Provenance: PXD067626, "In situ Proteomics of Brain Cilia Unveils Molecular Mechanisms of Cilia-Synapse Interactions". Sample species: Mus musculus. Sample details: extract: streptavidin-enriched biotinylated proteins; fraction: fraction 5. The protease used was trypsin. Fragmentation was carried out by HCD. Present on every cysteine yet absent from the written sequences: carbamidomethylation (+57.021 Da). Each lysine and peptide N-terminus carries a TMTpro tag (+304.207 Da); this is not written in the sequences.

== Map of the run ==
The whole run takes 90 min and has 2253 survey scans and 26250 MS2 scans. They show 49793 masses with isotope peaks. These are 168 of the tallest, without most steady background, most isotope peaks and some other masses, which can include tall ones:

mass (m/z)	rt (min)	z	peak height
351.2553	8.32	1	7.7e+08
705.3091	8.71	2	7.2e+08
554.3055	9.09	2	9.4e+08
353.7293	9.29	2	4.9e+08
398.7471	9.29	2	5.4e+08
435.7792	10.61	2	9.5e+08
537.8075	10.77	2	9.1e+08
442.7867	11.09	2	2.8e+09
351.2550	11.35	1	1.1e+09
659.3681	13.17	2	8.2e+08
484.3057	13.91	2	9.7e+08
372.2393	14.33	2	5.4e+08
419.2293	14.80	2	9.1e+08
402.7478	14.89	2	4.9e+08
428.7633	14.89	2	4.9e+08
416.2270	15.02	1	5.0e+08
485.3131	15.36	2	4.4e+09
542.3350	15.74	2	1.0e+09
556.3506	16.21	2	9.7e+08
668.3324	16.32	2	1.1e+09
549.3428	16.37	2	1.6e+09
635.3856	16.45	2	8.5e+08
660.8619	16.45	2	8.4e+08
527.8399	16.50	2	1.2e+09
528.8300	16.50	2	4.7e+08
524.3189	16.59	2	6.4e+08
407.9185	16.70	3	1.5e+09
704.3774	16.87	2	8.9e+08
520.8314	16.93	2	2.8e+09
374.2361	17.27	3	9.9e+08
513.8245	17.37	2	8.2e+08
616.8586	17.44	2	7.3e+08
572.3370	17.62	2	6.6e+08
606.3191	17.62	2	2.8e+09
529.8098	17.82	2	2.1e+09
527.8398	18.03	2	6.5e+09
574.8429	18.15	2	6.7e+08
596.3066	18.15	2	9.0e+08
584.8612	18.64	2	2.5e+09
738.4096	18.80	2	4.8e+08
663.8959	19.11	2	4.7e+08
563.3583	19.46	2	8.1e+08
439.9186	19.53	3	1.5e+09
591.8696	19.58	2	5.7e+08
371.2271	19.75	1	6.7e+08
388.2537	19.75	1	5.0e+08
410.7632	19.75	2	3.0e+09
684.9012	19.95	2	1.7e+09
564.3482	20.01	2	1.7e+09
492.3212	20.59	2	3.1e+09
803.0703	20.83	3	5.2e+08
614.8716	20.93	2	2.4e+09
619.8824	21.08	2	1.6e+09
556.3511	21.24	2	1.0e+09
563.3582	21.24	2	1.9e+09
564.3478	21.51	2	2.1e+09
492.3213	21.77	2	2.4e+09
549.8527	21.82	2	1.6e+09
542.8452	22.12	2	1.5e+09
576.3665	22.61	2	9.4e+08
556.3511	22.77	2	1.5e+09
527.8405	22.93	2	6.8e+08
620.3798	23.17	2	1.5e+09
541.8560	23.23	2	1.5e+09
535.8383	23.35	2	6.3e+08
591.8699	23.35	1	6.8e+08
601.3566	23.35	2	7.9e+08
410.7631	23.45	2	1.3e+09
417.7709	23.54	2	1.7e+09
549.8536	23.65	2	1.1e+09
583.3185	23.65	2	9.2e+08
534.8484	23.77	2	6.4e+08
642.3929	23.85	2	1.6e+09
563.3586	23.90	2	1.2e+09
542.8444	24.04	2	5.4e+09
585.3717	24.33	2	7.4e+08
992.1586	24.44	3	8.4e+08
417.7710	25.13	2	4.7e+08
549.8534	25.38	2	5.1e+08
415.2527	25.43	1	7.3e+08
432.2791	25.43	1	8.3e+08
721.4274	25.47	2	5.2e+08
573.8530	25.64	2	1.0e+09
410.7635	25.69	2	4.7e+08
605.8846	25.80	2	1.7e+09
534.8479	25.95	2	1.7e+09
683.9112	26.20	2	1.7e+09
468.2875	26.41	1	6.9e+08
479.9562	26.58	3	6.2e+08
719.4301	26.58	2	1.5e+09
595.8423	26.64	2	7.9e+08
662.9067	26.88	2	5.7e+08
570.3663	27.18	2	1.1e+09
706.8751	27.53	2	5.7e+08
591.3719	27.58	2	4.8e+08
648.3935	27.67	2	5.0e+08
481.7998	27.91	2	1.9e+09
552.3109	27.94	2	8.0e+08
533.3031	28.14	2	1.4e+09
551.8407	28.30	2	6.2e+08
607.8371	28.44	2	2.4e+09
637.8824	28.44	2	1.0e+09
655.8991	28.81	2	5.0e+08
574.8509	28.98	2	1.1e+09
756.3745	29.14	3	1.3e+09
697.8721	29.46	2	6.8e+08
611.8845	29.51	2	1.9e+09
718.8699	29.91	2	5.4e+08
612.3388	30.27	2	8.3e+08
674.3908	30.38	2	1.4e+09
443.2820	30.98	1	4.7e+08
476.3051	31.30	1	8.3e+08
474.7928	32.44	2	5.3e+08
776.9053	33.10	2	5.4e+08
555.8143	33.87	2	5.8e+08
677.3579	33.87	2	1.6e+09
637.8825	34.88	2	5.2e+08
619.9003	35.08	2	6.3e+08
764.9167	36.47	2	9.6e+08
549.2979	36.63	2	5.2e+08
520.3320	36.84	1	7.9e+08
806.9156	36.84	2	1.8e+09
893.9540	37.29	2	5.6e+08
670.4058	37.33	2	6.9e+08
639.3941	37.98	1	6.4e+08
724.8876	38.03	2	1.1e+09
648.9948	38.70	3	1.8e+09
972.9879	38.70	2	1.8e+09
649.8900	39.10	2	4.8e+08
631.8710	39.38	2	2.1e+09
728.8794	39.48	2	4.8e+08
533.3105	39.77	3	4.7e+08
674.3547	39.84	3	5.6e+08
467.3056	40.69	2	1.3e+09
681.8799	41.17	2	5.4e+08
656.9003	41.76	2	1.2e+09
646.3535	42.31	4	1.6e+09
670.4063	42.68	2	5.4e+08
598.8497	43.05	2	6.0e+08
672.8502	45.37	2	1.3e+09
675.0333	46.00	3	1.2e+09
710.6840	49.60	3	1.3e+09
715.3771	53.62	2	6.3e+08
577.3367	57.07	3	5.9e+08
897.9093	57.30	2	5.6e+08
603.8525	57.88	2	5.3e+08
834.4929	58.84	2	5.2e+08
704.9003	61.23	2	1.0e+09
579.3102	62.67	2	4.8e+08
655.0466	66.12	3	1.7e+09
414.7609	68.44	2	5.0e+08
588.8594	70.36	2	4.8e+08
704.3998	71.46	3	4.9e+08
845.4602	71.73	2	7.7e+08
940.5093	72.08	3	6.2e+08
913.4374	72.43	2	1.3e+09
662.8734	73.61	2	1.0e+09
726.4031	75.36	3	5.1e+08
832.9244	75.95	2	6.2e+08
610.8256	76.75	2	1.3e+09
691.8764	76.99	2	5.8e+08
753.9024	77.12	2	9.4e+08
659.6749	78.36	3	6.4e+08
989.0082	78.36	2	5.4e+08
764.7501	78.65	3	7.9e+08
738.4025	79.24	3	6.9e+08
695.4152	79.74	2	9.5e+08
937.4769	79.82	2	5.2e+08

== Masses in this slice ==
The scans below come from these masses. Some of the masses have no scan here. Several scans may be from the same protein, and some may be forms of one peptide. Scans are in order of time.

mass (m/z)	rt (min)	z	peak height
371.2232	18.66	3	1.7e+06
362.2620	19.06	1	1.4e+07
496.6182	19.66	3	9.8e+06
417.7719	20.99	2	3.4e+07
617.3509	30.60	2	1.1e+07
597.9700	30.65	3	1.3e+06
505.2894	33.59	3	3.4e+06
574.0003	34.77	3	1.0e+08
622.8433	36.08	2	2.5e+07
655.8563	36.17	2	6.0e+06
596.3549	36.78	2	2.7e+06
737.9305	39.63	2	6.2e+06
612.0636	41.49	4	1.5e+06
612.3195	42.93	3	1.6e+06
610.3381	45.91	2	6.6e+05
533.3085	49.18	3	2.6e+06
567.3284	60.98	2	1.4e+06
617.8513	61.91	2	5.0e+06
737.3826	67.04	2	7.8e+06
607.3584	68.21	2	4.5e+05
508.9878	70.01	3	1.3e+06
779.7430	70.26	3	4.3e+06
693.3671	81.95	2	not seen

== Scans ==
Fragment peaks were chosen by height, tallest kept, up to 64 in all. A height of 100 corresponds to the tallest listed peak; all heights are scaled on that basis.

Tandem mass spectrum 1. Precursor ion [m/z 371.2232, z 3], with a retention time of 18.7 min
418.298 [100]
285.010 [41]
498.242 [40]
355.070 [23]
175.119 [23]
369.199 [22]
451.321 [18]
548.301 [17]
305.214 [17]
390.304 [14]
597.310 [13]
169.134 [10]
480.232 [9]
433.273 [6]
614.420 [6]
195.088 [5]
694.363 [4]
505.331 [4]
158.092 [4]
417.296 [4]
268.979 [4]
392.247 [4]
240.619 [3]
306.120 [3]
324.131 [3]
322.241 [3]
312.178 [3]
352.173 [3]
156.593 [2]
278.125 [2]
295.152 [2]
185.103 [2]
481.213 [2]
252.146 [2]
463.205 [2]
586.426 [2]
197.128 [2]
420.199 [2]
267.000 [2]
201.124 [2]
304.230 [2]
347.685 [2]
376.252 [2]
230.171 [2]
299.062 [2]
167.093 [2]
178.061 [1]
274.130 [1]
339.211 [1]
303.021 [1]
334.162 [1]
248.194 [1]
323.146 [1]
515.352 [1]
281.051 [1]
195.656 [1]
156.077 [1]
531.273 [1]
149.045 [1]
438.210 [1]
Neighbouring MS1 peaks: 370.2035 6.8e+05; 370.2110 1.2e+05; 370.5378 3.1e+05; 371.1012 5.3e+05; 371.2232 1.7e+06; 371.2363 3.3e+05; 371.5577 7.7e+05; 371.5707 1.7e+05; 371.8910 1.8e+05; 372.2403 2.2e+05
Call: LPVEGHR
Certainty: 0.99
Peak identities: 175.12: y1 | 312.18: y2 | 156.59: y2²⁺ | 369.20: y3 | 185.10: y3²⁺ | 498.24: y4 | 597.31: y5 | 694.36: y6 | 347.69: y6²⁺ | 418.30: b1 | 515.35: b2 | 614.42: b3 | 158.09: y1-NH3 | 295.15: y2-NH3 | 352.17: y3-NH3 | 480.23: y4-H2O | 481.21: y4-NH3 | 240.62: y4-H2O²⁺ | 390.30: a1 | 586.43: a3 | 167.09: GH-CO internal | 169.13: PV-CO internal | 195.09: GH internal | 197.13: PV internal | 306.12: EGH-H2O internal | 324.13: EGH internal | 305.21: whole tag

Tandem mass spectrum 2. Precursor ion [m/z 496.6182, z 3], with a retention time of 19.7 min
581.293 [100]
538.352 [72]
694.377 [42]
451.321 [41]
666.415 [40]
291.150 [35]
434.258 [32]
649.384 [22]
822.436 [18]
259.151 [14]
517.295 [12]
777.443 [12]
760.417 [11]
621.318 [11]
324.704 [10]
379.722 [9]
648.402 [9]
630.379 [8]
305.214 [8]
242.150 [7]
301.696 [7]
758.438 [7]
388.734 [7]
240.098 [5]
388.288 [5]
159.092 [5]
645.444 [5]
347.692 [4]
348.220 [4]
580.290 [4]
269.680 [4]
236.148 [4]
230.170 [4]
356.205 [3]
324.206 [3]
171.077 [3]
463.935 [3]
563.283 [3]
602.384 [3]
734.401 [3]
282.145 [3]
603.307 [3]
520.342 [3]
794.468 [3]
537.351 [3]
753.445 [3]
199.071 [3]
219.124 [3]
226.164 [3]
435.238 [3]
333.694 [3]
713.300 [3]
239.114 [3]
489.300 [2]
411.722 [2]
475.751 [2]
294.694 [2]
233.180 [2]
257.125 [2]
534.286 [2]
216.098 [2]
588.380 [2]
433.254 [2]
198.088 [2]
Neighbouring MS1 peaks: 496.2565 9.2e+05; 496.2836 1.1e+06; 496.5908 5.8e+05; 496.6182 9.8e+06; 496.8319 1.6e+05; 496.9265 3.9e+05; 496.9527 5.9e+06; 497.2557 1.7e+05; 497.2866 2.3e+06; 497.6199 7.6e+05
Call: EM(ox)LQQSK
Certainty: 0.99
Peak identities: 451.32: y1 | 226.16: y1²⁺ | 538.35: y2 | 269.68: y2²⁺ | 666.42: y3 | 794.47: y4 | 434.26: b1 | 581.29: b2 | 694.38: b3 | 822.44: b4 | 520.34: y2-H2O | 648.40: y3-H2O | 649.38: y3-NH3 | 324.70: y3-H2O²⁺ | 777.44: y4-NH3 | 388.73: y4-H2O²⁺ | 517.30: b2-CH4SO | 563.28: b2-H2O | 630.38: b3-CH4SO | 758.44: b4-CH4SO | 198.09: QS-H2O internal | 216.10: QS internal | 242.15: LQ internal | 257.13: QQ internal | 305.21: whole tag

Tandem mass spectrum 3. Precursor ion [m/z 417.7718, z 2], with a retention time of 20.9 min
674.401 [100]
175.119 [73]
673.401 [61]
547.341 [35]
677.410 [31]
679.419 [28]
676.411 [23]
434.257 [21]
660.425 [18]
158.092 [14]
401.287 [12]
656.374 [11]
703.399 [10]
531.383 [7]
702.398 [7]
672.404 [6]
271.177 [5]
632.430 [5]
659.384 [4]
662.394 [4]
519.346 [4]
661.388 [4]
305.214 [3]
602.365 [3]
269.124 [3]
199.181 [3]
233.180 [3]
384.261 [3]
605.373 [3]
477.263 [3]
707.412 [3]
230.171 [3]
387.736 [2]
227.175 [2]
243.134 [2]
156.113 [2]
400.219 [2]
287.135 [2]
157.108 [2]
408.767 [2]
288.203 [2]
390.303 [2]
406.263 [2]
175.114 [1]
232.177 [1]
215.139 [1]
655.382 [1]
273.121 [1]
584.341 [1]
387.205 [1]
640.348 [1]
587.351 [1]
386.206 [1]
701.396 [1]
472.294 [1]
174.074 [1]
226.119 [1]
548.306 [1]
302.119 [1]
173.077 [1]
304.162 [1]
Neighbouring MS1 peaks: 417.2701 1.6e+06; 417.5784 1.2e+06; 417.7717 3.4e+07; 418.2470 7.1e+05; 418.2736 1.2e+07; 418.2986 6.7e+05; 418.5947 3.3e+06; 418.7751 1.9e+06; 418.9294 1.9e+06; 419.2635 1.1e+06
Call: not identified

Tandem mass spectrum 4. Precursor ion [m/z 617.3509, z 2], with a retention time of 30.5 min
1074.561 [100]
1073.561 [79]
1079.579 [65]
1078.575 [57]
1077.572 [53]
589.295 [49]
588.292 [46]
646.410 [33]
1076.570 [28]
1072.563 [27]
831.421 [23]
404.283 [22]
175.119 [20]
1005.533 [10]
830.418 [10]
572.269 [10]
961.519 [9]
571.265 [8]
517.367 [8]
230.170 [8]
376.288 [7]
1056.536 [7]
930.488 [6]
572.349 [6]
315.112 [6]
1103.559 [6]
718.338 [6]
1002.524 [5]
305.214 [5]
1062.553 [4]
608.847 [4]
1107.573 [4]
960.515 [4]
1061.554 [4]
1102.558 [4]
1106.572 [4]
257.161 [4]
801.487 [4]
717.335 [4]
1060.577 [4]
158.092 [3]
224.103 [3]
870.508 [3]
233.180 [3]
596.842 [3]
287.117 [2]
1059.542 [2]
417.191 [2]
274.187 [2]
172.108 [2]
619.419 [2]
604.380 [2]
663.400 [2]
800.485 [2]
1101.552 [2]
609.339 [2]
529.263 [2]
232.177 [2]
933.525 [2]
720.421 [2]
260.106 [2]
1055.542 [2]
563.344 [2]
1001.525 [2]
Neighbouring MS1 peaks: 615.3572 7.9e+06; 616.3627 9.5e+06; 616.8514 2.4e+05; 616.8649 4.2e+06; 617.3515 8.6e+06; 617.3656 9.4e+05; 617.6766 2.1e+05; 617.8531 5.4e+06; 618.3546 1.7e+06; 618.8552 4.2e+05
Call: VIEPGCVR
Certainty: 0.99
Peak identities: 175.12: y1 | 274.19: y2 | 588.29: y5 | 717.34: y6 | 830.42: y7 | 404.28: b1 | 517.37: b2 | 646.41: b3 | 800.49: b5 | 960.52: b6 | 158.09: y1-NH3 | 257.16: y2-NH3 | 417.19: y3-NH3 | 571.27: y5-NH3 | 376.29: a1 | 315.11: PGC internal | 305.21: whole tag

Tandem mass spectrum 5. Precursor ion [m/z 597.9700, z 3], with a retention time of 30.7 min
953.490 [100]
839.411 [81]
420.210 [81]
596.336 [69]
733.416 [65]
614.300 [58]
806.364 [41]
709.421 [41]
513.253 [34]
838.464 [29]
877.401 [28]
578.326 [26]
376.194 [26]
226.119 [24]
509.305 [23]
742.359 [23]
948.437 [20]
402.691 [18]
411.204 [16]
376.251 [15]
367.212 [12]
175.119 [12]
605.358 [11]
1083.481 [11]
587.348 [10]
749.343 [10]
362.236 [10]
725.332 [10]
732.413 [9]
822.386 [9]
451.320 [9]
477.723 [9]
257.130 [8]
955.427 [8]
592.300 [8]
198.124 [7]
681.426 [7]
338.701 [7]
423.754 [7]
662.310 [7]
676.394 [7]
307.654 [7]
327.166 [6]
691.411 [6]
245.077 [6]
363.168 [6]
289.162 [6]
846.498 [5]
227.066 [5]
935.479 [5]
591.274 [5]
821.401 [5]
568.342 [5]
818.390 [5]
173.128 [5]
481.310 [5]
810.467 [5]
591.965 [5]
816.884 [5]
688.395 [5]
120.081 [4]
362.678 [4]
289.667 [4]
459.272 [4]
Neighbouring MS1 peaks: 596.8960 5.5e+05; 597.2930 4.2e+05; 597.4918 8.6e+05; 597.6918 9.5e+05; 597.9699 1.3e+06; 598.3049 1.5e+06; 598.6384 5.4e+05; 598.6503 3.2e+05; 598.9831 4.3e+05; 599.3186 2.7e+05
Call: GFSLEDPQTHSNR
Certainty: 0.99
Peak identities: 175.12: y1 | 289.16: y2 | 376.19: y3 | 513.25: y4 | 257.13: y4²⁺ | 614.30: y5 | 307.65: y5²⁺ | 742.36: y6 | 839.41: y7 | 420.21: y7²⁺ | 477.72: y8²⁺ | 1083.48: y9 | 362.24: b1 | 509.31: b2 | 596.34: b3 | 709.42: b4 | 838.46: b5 | 953.49: b6 | 725.33: y6-NH3 | 362.68: y6-H2O²⁺ | 363.17: y6-NH3²⁺ | 821.40: y7-H2O | 822.39: y7-NH3 | 411.20: y7-H2O²⁺ | 578.33: b3-H2O | 691.41: b4-H2O | 935.48: b6-H2O | 481.31: a2 | 568.34: a3 | 681.43: a4 | 810.47: a5 | 591.97: p-H2O³⁺ | 592.30: p-NH3³⁺ | 198.12: PQ-CO internal | 226.12: PQ internal | 227.07: ED-H2O internal | 245.08: ED internal | 327.17: PQT internal | 120.08: Imm-F

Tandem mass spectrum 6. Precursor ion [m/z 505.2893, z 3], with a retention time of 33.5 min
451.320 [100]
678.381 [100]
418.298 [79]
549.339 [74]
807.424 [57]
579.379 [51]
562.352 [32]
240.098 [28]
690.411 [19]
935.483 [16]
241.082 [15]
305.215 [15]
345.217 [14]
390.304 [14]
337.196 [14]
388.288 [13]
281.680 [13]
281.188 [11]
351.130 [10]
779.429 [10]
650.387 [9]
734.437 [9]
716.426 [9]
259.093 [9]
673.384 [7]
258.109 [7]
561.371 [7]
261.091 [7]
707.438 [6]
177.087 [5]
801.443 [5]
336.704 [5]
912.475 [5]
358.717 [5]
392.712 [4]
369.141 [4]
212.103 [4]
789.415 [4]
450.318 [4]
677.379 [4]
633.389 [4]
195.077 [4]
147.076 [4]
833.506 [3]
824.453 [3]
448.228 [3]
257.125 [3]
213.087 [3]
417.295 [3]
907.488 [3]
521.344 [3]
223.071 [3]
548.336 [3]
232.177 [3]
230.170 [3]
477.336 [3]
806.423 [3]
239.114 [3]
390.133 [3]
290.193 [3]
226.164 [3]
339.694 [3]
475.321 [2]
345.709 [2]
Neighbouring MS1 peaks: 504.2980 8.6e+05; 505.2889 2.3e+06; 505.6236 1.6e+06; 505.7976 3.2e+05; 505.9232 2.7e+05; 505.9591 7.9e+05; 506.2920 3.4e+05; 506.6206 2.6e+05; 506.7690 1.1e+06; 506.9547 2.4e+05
Call: IMEEQQK
Certainty: 0.99
Peak identities: 451.32: y1 | 226.16: y1²⁺ | 579.38: y2 | 290.19: y2²⁺ | 707.44: y3 | 418.30: b1 | 549.34: b2 | 678.38: b3 | 807.42: b4 | 935.48: b5 | 561.37: y2-H2O | 562.35: y2-NH3 | 281.68: y2-NH3²⁺ | 690.41: y3-NH3 | 345.71: y3-NH3²⁺ | 789.42: b4-H2O | 390.30: a1 | 521.34: a2 | 650.39: a3 | 779.43: a4 | 907.49: a5 | 240.10: EQ-H2O internal | 241.08: EE-H2O internal | 257.13: QQ internal | 258.11: EQ internal | 259.09: EE internal | 261.09: ME internal | 390.13: MEE internal | 305.22: whole tag

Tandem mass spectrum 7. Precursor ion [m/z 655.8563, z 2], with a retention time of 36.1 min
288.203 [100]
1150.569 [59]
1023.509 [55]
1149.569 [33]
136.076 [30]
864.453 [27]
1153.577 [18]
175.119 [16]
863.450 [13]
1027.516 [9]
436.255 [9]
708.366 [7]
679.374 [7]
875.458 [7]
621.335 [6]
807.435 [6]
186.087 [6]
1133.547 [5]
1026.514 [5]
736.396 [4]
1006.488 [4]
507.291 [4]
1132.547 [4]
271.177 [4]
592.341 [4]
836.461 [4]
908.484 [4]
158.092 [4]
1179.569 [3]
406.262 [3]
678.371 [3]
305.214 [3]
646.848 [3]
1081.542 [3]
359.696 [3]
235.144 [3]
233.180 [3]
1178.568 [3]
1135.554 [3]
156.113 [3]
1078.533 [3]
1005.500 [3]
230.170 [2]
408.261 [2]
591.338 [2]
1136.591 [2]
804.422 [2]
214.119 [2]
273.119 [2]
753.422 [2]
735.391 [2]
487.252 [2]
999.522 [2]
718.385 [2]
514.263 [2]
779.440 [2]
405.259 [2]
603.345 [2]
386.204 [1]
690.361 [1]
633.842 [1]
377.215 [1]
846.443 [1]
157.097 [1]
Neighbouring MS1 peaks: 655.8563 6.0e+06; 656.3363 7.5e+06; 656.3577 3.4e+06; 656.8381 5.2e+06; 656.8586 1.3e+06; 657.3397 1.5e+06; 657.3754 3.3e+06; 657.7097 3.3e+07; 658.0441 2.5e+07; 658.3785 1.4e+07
Call: MANSVTDLR
Certainty: 0.99
Peak identities: 175.12: y1 | 288.20: y2 | 603.35: y5 | 804.42: y7 | 875.46: y8 | 436.26: b1 | 507.29: b2 | 621.34: b3 | 708.37: b4 | 807.44: b5 | 908.48: b6 | 1023.51: b7 | 1136.59: b8 | 158.09: y1-NH3 | 271.18: y2-NH3 | 386.20: y3-NH3 | 487.25: y4-NH3 | 690.36: b4-H2O | 1005.50: b7-H2O | 1006.49: b7-NH3 | 408.26: a1 | 779.44: a5 | 646.85: p-H2O²⁺ | 186.09: AN internal | 273.12: ANS internal | 305.21: whole tag

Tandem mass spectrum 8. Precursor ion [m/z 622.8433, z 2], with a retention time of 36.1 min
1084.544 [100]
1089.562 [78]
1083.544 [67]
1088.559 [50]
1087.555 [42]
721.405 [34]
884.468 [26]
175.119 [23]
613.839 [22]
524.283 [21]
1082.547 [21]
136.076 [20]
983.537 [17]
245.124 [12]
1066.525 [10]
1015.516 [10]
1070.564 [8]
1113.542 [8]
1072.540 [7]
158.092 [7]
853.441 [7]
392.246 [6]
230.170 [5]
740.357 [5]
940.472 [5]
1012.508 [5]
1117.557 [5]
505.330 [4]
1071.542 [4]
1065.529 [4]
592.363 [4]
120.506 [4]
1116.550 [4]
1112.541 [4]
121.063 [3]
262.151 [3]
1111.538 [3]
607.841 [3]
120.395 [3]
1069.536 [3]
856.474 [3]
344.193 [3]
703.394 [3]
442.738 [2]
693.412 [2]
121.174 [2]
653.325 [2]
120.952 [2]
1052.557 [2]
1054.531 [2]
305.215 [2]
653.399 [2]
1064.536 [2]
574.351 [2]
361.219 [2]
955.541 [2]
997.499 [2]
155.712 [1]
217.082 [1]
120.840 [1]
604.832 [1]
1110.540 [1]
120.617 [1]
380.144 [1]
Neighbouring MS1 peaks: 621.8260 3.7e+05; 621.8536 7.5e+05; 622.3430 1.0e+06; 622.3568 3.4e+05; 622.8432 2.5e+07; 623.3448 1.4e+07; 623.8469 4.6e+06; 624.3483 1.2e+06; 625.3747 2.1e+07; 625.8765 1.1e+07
Call: SLSEYVSR
Certainty: 0.99
Peak identities: 175.12: y1 | 262.15: y2 | 361.22: y3 | 524.28: y4 | 653.33: y5 | 740.36: y6 | 853.44: y7 | 392.25: b1 | 505.33: b2 | 592.36: b3 | 721.41: b4 | 884.47: b5 | 983.54: b6 | 1070.56: b7 | 158.09: y1-NH3 | 245.12: y2-NH3 | 344.19: y3-NH3 | 574.35: b3-H2O | 703.39: b4-H2O | 1052.56: b7-H2O | 693.41: a4 | 856.47: a5 | 955.54: a6 | 613.84: p-H2O²⁺ | 380.14: SEY internal | 136.08: Imm-Y | 305.22: whole tag

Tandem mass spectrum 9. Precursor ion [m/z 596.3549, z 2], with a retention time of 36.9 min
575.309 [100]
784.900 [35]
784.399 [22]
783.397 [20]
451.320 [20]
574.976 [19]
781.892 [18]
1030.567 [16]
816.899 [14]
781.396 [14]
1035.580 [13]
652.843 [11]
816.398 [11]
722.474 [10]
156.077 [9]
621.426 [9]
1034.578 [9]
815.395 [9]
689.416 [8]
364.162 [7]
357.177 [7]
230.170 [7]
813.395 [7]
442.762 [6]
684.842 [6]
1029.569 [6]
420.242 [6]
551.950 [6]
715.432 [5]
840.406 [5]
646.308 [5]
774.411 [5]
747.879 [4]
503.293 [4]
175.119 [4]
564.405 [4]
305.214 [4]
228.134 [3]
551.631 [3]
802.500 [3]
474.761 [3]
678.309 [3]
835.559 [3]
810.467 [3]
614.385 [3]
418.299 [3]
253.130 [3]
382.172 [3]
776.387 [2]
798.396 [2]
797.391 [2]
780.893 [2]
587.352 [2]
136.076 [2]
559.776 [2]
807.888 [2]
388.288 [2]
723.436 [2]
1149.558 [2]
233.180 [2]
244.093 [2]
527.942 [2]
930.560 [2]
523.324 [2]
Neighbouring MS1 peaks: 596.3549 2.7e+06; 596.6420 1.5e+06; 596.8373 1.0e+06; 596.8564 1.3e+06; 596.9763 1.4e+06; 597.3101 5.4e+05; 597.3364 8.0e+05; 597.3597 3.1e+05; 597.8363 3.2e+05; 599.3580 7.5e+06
Call: LAAELQSR
Certainty: 0.90
Peak identities: 175.12: y1 | 503.29: y4 | 774.41: y7 | 418.30: b1 | 689.42: b4 | 802.50: b5 | 930.56: b6 | 587.35: p-H2O²⁺ | 305.21: whole tag

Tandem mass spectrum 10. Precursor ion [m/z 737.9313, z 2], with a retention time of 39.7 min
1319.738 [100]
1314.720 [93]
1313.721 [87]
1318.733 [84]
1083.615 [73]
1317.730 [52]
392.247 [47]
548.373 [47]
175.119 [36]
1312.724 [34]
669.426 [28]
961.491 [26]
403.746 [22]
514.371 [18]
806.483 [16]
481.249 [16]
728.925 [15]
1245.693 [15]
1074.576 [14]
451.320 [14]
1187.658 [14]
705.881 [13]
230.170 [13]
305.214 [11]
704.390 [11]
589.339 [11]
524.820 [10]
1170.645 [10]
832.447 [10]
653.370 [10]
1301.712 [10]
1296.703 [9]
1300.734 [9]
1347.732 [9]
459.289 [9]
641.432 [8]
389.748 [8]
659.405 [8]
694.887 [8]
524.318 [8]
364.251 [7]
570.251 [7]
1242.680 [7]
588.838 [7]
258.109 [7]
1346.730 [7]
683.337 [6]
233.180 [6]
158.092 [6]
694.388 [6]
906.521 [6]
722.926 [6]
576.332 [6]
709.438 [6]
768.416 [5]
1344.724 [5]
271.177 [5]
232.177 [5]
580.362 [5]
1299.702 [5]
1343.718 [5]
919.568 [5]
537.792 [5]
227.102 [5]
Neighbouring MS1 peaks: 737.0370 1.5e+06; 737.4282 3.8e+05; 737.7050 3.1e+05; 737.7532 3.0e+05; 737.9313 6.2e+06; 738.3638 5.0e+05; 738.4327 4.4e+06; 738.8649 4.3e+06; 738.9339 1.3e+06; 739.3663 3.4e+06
Call: SPSQQEILLR
Certainty: 0.99
Peak identities: 175.12: y1 | 514.37: y4 | 1083.62: y9 | 392.25: b1 | 576.33: b3 | 704.39: b4 | 832.45: b5 | 961.49: b6 | 1074.58: b7 | 1187.66: b8 | 1300.73: b9 | 158.09: y1-NH3 | 271.18: y2-NH3 | 364.25: a1 | 728.93: p-H2O²⁺ | 570.25: PSQQE internal | 683.34: PSQQEI internal | 305.21: whole tag

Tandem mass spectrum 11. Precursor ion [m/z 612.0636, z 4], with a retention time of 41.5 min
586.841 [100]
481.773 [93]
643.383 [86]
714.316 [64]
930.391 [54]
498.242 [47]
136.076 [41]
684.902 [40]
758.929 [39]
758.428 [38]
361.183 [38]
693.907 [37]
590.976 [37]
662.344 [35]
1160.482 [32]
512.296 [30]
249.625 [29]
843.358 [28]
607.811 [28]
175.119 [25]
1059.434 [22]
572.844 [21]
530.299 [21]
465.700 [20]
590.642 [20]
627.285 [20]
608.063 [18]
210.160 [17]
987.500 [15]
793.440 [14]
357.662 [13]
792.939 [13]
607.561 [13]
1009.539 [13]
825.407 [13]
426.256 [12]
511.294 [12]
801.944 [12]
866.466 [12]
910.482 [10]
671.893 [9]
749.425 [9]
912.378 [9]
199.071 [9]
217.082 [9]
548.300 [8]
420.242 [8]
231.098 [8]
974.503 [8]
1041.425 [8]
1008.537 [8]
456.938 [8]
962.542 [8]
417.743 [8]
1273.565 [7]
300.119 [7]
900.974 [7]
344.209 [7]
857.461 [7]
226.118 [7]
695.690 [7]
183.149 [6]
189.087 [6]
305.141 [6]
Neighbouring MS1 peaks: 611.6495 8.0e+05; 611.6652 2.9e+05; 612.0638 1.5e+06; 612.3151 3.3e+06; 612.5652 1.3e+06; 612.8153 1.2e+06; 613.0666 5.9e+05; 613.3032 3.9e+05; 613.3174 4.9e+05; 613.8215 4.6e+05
Call: RPEFQPLLTESESEHGER
Certainty: 0.98
Peak identities: 175.12: y1 | 361.18: y3 | 498.24: y4 | 249.63: y4²⁺ | 627.29: y5 | 714.32: y6 | 357.66: y6²⁺ | 843.36: y7 | 930.39: y8 | 465.70: y8²⁺ | 1059.43: y9 | 1160.48: y10 | 1273.57: y11 | 344.21: b3²⁺ | 417.74: b4²⁺ | 962.54: b5 | 481.77: b5²⁺ | 530.30: b6²⁺ | 586.84: b7²⁺ | 643.38: b8²⁺ | 693.91: b9²⁺ | 758.43: b10²⁺ | 801.94: b11²⁺ | 866.47: b12²⁺ | 974.50: b14²⁺ | 695.69: b15³⁺ | 305.14: y5-H2O²⁺ | 912.38: y8-H2O | 1041.43: y9-H2O | 684.90: b9-H2O²⁺ | 749.43: b10-H2O²⁺ | 792.94: b11-H2O²⁺ | 857.46: b12-H2O²⁺ | 900.97: b13-H2O²⁺ | 607.56: p-H2O⁴⁺ | 607.81: p-NH3⁴⁺ | 189.09: ES-CO internal | 199.07: ES-H2O internal | 217.08: ES internal | 226.12: QP internal | 231.10: TE internal | 608.06: p-NH3⁴⁺ M+1 | 758.93: b10²⁺ M+1 | 793.44: b11-H2O²⁺ M+1

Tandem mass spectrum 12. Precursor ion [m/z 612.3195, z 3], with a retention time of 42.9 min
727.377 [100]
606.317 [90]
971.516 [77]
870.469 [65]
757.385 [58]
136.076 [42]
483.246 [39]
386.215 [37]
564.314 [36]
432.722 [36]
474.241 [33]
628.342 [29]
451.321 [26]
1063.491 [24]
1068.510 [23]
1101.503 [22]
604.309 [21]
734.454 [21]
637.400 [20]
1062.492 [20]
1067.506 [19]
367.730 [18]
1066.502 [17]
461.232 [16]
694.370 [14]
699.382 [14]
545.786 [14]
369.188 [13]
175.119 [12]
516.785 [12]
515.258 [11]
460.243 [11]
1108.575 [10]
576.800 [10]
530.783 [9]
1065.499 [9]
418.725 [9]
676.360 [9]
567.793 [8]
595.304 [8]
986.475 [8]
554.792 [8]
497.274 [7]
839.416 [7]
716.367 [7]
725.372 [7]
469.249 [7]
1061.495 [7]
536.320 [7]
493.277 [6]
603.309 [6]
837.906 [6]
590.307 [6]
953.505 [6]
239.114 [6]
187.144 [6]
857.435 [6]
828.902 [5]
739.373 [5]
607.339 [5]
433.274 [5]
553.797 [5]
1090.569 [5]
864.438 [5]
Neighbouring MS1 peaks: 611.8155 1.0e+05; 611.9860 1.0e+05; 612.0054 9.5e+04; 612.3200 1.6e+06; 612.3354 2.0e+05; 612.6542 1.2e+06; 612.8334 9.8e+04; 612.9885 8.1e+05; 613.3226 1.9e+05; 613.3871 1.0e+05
Call: MGAYHTIELEPNR
Certainty: 0.99
Peak identities: 175.12: y1 | 386.22: y3 | 515.26: y4 | 628.34: y5 | 757.39: y6 | 870.47: y7 | 971.52: y8 | 1108.58: y9 | 554.79: y9²⁺ | 493.28: b2 | 564.31: b3 | 727.38: b4 | 864.44: b5 | 432.72: b5²⁺ | 483.25: b6²⁺ | 604.31: b8²⁺ | 725.37: b10²⁺ | 369.19: y3-NH3 | 739.37: y6-H2O | 953.51: y8-H2O | 1090.57: y9-H2O | 545.79: y9-H2O²⁺ | 474.24: b6-H2O²⁺ | 530.78: b7-H2O²⁺ | 595.30: b8-H2O²⁺ | 716.37: b10-H2O²⁺ | 536.32: a3 | 699.38: a4 | 606.32: p-H2O³⁺ | 239.11: HT internal | 136.08: Imm-Y

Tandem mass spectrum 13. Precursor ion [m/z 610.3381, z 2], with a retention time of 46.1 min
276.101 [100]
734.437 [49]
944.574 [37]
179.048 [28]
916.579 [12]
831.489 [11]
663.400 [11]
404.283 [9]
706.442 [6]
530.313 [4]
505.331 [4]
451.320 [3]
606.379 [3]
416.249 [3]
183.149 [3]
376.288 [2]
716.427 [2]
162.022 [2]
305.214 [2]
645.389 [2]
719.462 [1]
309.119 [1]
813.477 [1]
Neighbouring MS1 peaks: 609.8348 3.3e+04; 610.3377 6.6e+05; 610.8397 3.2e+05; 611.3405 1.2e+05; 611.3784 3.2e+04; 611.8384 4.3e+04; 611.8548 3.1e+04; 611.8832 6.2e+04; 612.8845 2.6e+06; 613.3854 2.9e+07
Call: VTTGAPIPC
Certainty: 0.99
Peak identities: 179.05: y1 | 276.10: y2 | 404.28: b1 | 505.33: b2 | 606.38: b3 | 663.40: b4 | 734.44: b5 | 831.49: b6 | 944.57: b7 | 645.39: b4-H2O | 716.43: b5-H2O | 813.48: b6-H2O | 376.29: a1 | 706.44: a5 | 916.58: a7 | 305.21: whole tag

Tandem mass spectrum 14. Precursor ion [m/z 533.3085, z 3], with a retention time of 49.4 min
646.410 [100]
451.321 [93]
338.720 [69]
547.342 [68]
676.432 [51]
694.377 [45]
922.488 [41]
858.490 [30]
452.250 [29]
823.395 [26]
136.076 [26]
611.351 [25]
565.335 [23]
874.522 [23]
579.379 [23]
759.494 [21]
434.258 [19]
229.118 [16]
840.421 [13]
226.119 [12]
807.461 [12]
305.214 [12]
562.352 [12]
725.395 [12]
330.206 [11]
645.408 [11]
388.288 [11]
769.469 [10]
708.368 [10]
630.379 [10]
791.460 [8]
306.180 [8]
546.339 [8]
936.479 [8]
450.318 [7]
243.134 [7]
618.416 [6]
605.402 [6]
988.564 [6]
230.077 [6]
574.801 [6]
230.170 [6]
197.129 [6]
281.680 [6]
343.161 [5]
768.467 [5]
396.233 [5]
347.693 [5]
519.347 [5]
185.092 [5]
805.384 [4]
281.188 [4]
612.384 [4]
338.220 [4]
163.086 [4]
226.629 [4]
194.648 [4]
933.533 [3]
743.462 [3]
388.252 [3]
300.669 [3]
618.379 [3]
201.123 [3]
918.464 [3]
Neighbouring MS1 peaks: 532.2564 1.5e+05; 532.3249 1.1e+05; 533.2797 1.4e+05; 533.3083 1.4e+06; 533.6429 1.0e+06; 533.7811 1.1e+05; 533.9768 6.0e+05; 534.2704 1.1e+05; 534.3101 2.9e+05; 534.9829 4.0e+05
Call: M(ox)LEIDPQK
Certainty: 0.99
Peak identities: 451.32: y1 | 579.38: y2 | 676.43: y3 | 338.72: y3²⁺ | 791.46: y4 | 396.23: y4²⁺ | 452.25: b1 | 565.34: b2 | 694.38: b3 | 807.46: b4 | 922.49: b5 | 562.35: y2-NH3 | 281.68: y2-NH3²⁺ | 330.21: y3-NH3²⁺ | 630.38: b3-CH4SO | 743.46: b4-CH4SO | 858.49: b5-CH4SO | 201.12: ID-CO internal | 226.12: PQ internal | 229.12: ID internal | 243.13: LE internal | 305.21: whole tag
Likely interfering peptide: ELVLDNCK [z=3] - 547.34: b2 | 611.35: y2 | 646.41: b3 | 725.40: y3 | 759.49: b4 | 840.42: y4 | 874.52: b5 | 988.56: b6

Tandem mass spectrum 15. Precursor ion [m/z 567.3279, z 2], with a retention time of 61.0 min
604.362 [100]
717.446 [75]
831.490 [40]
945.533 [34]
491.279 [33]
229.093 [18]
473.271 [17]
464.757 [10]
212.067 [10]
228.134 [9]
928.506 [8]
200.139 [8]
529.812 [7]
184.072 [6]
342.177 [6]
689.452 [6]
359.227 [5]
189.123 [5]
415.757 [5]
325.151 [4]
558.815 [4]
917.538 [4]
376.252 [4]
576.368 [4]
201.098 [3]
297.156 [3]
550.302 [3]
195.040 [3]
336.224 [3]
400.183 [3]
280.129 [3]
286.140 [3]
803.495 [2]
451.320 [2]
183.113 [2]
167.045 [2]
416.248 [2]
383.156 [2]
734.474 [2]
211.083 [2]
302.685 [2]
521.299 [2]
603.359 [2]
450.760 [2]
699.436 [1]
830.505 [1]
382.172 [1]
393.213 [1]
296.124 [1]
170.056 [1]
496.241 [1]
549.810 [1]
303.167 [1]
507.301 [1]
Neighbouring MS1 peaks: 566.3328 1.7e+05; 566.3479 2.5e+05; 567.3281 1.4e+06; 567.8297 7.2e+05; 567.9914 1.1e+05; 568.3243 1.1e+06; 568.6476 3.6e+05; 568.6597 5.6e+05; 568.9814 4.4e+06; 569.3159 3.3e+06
Call: ADLINNLG
Certainty: 0.99
Peak identities: 189.12: y2 | 303.17: y3 | 376.25: b1 | 491.28: b2 | 604.36: b3 | 717.45: b4 | 831.49: b5 | 945.53: b6 | 286.14: y3-NH3 | 400.18: y4-NH3 | 473.27: b2-H2O | 699.44: b4-H2O | 928.51: b6-NH3 | 576.37: a3 | 689.45: a4 | 803.50: a5 | 917.54: a6 | 558.82: p-NH3²⁺ | 200.14: IN-CO internal | 201.10: NN-CO internal | 228.13: IN internal | 229.09: NN internal | 342.18: INN internal

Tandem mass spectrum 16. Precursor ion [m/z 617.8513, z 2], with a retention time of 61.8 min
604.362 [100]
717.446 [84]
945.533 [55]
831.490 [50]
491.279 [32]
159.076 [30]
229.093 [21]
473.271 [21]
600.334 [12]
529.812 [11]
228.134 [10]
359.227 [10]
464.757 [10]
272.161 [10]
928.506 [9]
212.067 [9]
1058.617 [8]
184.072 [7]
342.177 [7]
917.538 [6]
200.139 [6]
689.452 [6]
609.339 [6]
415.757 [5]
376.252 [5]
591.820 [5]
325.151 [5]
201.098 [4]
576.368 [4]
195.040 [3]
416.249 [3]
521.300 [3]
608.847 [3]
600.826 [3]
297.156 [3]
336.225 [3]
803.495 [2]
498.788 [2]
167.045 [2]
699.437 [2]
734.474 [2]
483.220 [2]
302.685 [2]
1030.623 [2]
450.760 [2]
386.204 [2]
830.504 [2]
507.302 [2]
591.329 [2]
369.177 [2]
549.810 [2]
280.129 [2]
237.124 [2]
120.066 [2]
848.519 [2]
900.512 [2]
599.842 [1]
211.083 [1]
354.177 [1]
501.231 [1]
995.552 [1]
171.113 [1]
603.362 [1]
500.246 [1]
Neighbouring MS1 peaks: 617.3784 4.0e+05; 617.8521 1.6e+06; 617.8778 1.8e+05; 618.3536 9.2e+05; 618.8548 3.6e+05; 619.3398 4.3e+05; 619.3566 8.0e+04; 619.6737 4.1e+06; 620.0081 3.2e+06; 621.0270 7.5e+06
Against scan 15, the neutral mass is about 101.05 Da heavier. Recurring here: scan 15's b1, b2, b3, b4, b5 and b6.
Call: ADLINNLGT
Certainty: 0.99
Peak identities: 120.07: y1 | 376.25: b1 | 491.28: b2 | 604.36: b3 | 717.45: b4 | 831.49: b5 | 945.53: b6 | 1058.62: b7 | 159.08: y2-H2O | 272.16: y3-H2O | 386.20: y4-H2O | 500.25: y5-H2O | 501.23: y5-NH3 | 473.27: b2-H2O | 699.44: b4-H2O | 928.51: b6-NH3 | 576.37: a3 | 689.45: a4 | 803.50: a5 | 917.54: a6 | 1030.62: a7 | 608.85: p-H2O²⁺ | 609.34: p-NH3²⁺ | 171.11: LG internal | 200.14: IN-CO internal | 201.10: NN-CO internal | 228.13: IN internal | 229.09: NN internal | 342.18: INN internal

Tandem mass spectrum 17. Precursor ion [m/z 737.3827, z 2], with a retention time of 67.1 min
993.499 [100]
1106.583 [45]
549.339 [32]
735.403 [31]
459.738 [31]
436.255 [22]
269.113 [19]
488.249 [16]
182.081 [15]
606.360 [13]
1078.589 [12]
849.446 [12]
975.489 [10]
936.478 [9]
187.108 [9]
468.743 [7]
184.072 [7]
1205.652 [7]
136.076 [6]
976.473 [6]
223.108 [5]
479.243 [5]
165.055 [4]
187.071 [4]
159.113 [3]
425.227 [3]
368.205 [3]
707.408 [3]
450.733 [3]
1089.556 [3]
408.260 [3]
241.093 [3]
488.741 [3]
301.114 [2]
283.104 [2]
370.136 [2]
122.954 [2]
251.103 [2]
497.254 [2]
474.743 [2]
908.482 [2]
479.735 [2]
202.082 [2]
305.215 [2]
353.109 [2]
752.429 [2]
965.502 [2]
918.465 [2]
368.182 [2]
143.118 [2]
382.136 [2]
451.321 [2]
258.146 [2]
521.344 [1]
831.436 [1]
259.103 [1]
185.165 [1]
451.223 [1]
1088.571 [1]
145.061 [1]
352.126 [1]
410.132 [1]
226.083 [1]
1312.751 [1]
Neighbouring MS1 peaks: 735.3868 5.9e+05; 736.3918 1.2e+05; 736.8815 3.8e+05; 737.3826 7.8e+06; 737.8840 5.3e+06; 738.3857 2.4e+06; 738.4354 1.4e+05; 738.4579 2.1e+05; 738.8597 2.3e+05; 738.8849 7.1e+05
Call: MIGENSGLVSY
Certainty: 0.99
Peak identities: 182.08: y1 | 269.11: y2 | 368.18: y3 | 436.26: b1 | 549.34: b2 | 606.36: b3 | 735.40: b4 | 849.45: b5 | 936.48: b6 | 993.50: b7 | 1106.58: b8 | 1205.65: b9 | 251.10: y2-H2O | 831.44: b5-H2O | 918.47: b6-H2O | 975.49: b7-H2O | 976.47: b7-NH3 | 1088.57: b8-H2O | 1089.56: b8-NH3 | 408.26: a1 | 521.34: a2 | 707.41: a4 | 908.48: a6 | 965.50: a7 | 1078.59: a8 | 145.06: SG internal | 159.11: VS-CO internal | 184.07: NS-H2O internal | 187.07: GE internal | 187.11: VS internal | 202.08: NS internal | 241.09: NSG-H2O internal | 258.15: SGL internal | 259.10: NSG internal | 283.10: GEN-H2O internal | 301.11: GEN internal | 136.08: Imm-Y | 305.22: whole tag

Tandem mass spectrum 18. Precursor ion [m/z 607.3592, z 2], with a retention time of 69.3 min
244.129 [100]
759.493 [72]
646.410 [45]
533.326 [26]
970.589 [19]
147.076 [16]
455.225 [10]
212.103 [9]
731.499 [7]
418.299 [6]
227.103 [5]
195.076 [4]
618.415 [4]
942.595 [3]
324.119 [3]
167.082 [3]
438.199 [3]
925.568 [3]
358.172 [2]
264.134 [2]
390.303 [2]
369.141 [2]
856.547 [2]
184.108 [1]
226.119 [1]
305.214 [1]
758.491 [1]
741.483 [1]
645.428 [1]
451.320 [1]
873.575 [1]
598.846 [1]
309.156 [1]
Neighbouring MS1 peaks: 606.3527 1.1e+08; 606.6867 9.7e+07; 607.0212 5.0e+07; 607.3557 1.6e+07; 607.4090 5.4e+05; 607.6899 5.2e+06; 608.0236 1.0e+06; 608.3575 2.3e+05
Call: IDIIPNPQ
Certainty: 0.99
Peak identities: 147.08: y1 | 244.13: y2 | 358.17: y3 | 455.23: y4 | 418.30: b1 | 533.33: b2 | 646.41: b3 | 759.49: b4 | 856.55: b5 | 970.59: b6 | 226.12: y2-H2O | 227.10: y2-NH3 | 438.20: y4-NH3 | 741.48: b4-H2O | 390.30: a1 | 618.42: a3 | 731.50: a4 | 942.60: a6 | 598.85: p-NH3²⁺ | 184.11: PN-CO internal | 212.10: PN internal | 309.16: PNP internal | 305.21: whole tag

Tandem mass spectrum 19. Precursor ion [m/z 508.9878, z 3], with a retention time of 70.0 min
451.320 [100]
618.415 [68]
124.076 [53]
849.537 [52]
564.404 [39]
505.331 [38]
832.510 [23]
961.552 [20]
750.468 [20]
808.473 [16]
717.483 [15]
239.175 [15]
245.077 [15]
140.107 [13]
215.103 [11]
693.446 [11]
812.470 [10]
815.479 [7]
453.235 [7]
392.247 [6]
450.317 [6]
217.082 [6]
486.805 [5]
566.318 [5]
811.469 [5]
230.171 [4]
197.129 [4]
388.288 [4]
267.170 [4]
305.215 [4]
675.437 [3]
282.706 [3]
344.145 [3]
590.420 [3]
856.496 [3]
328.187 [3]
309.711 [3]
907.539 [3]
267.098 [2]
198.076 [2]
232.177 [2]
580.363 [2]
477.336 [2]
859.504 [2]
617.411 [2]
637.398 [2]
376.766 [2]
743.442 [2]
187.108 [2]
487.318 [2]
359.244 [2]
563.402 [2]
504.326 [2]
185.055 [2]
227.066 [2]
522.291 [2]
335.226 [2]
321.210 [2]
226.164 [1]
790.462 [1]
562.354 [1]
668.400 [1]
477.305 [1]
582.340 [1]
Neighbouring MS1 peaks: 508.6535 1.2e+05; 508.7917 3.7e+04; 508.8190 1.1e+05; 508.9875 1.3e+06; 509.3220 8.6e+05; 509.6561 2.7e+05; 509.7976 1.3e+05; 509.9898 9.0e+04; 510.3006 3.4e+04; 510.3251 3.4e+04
Call: SIIVDELK
Certainty: 0.99
Peak identities: 451.32: y1 | 226.16: y1²⁺ | 564.40: y2 | 282.71: y2²⁺ | 693.45: y3 | 808.47: y4 | 907.54: y5 | 392.25: b1 | 505.33: b2 | 618.42: b3 | 717.48: b4 | 832.51: b5 | 961.55: b6 | 675.44: y3-H2O | 790.46: y4-H2O | 487.32: b2-H2O | 477.34: a2 | 590.42: a3 | 187.11: VD-CO internal | 215.10: VD internal | 217.08: DE-CO internal | 227.07: DE-H2O internal | 245.08: DE internal | 328.19: IVD internal | 344.15: VDE internal | 305.22: whole tag

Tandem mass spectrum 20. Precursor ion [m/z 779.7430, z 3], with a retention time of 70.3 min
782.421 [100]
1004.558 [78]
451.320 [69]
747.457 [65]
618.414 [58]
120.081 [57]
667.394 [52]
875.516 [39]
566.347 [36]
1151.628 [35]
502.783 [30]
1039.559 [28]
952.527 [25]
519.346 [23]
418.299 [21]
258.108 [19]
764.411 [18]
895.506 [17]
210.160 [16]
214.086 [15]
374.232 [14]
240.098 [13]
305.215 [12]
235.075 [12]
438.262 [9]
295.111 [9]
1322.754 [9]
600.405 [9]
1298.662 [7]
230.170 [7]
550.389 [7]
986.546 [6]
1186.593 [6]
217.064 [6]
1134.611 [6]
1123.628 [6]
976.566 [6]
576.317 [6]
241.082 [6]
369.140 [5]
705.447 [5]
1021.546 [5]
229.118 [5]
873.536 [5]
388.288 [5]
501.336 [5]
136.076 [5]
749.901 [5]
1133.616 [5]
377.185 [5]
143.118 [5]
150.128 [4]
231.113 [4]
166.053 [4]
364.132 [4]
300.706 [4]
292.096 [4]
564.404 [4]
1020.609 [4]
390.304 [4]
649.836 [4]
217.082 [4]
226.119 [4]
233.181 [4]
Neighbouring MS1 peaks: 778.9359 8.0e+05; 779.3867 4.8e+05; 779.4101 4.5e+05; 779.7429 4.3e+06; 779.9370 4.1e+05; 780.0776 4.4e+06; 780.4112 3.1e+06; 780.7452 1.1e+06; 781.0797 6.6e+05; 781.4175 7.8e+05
Call: LTVEQEFM(ox)SGIDTDK
Certainty: 0.99
Peak identities: 451.32: y1 | 566.35: y2 | 667.39: y3 | 782.42: y4 | 895.51: y5 | 952.53: y6 | 1039.56: y7 | 1186.59: y8 | 418.30: b1 | 519.35: b2 | 618.41: b3 | 747.46: b4 | 875.52: b5 | 1004.56: b6 | 1151.63: b7 | 1298.66: b8 | 764.41: y4-H2O | 1021.55: y7-H2O | 501.34: b2-H2O | 600.41: b3-H2O | 986.55: b6-H2O | 1133.62: b7-H2O | 1134.61: b7-NH3 | 390.30: a1 | 976.57: a6 | 1123.63: a7 | 217.06: M(ox)S-H2O internal | 217.08: DT internal | 229.12: VE internal | 235.08: M(ox)S internal | 240.10: EQ-H2O internal | 258.11: EQ internal | 292.10: M(ox)SG internal | 295.11: FM(ox) internal | 120.08: Imm-F | 305.22: whole tag

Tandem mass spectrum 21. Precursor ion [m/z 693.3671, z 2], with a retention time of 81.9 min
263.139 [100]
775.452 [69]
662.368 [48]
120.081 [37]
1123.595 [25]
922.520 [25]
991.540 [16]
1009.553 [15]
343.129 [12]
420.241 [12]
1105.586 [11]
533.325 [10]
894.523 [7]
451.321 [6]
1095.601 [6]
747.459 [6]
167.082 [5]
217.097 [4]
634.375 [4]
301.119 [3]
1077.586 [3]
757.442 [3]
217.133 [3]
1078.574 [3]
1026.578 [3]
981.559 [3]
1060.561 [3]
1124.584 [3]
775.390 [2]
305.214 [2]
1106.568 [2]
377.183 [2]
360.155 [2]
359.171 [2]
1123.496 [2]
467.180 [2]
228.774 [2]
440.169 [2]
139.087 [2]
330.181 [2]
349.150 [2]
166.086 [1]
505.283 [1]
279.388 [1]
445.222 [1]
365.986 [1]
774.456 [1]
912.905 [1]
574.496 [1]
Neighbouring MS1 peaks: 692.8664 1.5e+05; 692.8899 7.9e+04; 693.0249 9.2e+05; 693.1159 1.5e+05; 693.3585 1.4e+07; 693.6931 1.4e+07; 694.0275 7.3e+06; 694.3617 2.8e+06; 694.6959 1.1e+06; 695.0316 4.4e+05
Call: DLELFSNPF
Certainty: 0.99
Peak identities: 166.09: y1 | 263.14: y2 | 377.18: y3 | 420.24: b1 | 533.33: b2 | 662.37: b3 | 775.45: b4 | 922.52: b5 | 1009.55: b6 | 1123.60: b7 | 359.17: y3-H2O | 360.16: y3-NH3 | 757.44: b4-H2O | 991.54: b6-H2O | 1105.59: b7-H2O | 1106.57: b7-NH3 | 634.38: a3 | 747.46: a4 | 894.52: a5 | 981.56: a6 | 1095.60: a7 | 349.15: FSN internal | 120.08: Imm-F | 305.21: whole tag

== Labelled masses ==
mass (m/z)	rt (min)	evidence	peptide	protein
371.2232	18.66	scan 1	LPVEGHR	Dagla
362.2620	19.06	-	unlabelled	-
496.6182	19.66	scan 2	EM(ox)LQQSK	Hsp90ab1 (or a close relative)
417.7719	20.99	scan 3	unlabelled	-
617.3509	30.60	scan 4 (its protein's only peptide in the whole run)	VIEPGCVR	Dnaja2 (rests on one peptide)
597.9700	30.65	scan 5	GFSLEDPQTHSNR	Hsp90ab1
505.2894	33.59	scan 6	IMEEQQK	Naa35
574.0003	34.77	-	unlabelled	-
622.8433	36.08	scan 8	SLSEYVSR	Hsp90ab1
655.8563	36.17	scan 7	MANSVTDLR	Naa35
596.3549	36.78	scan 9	LAAELQSR	Dagla
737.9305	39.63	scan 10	SPSQQEILLR	Dagla
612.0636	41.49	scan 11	RPEFQPLLTESESEHGER	Epm2aip1
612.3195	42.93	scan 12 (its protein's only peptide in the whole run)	MGAYHTIELEPNR	Pelo (rests on one peptide)
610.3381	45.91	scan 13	VTTGAPIPC	Gphn
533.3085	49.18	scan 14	M(ox)LEIDPQK	Acat1
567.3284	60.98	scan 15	ADLINNLG	Hsp90ab1 (or a close relative)
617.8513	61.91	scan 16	ADLINNLGT	Hsp90ab1 (or a close relative)
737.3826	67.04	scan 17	MIGENSGLVSY	Epm2aip1
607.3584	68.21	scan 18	IDIIPNPQ	Hsp90ab1
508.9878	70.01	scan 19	SIIVDELK	Epm2aip1
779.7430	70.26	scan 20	LTVEQEFM(ox)SGIDTDK	Vps33a
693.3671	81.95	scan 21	DLELFSNPF	Epm2aip1

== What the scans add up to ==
- Scans 1, 9 and 10: 3 peptides of Diacylglycerol lipase-alpha (Dagla, Q6WQJ1). These scans cover residues 417-423, 768-775 and 954-963 of its 1044 residues.
- Scans 2, 5, 8, 15, 16 and 18: 6 peptides of Heat shock protein HSP 90-beta (Hsp90ab1, P11499). These scans cover residues 73-80, 96-104, 393-399, 468-475 and 667-679 of its 724 residues. 3 of the peptides could also come from a close relative.
- Scans 6 and 7: 2 peptides of N-alpha-acetyltransferase 35, NatC auxiliary subunit (Naa35, Q6PHQ8). These scans cover residues 184-192 and 550-556 of its 725 residues.
- Scans 11, 17, 19 and 21: 4 peptides of EPM2A-interacting protein 1 (Epm2aip1, Q8VEH5). These scans cover residues 253-263, 316-333, 439-446 and 485-493 of its 606 residues.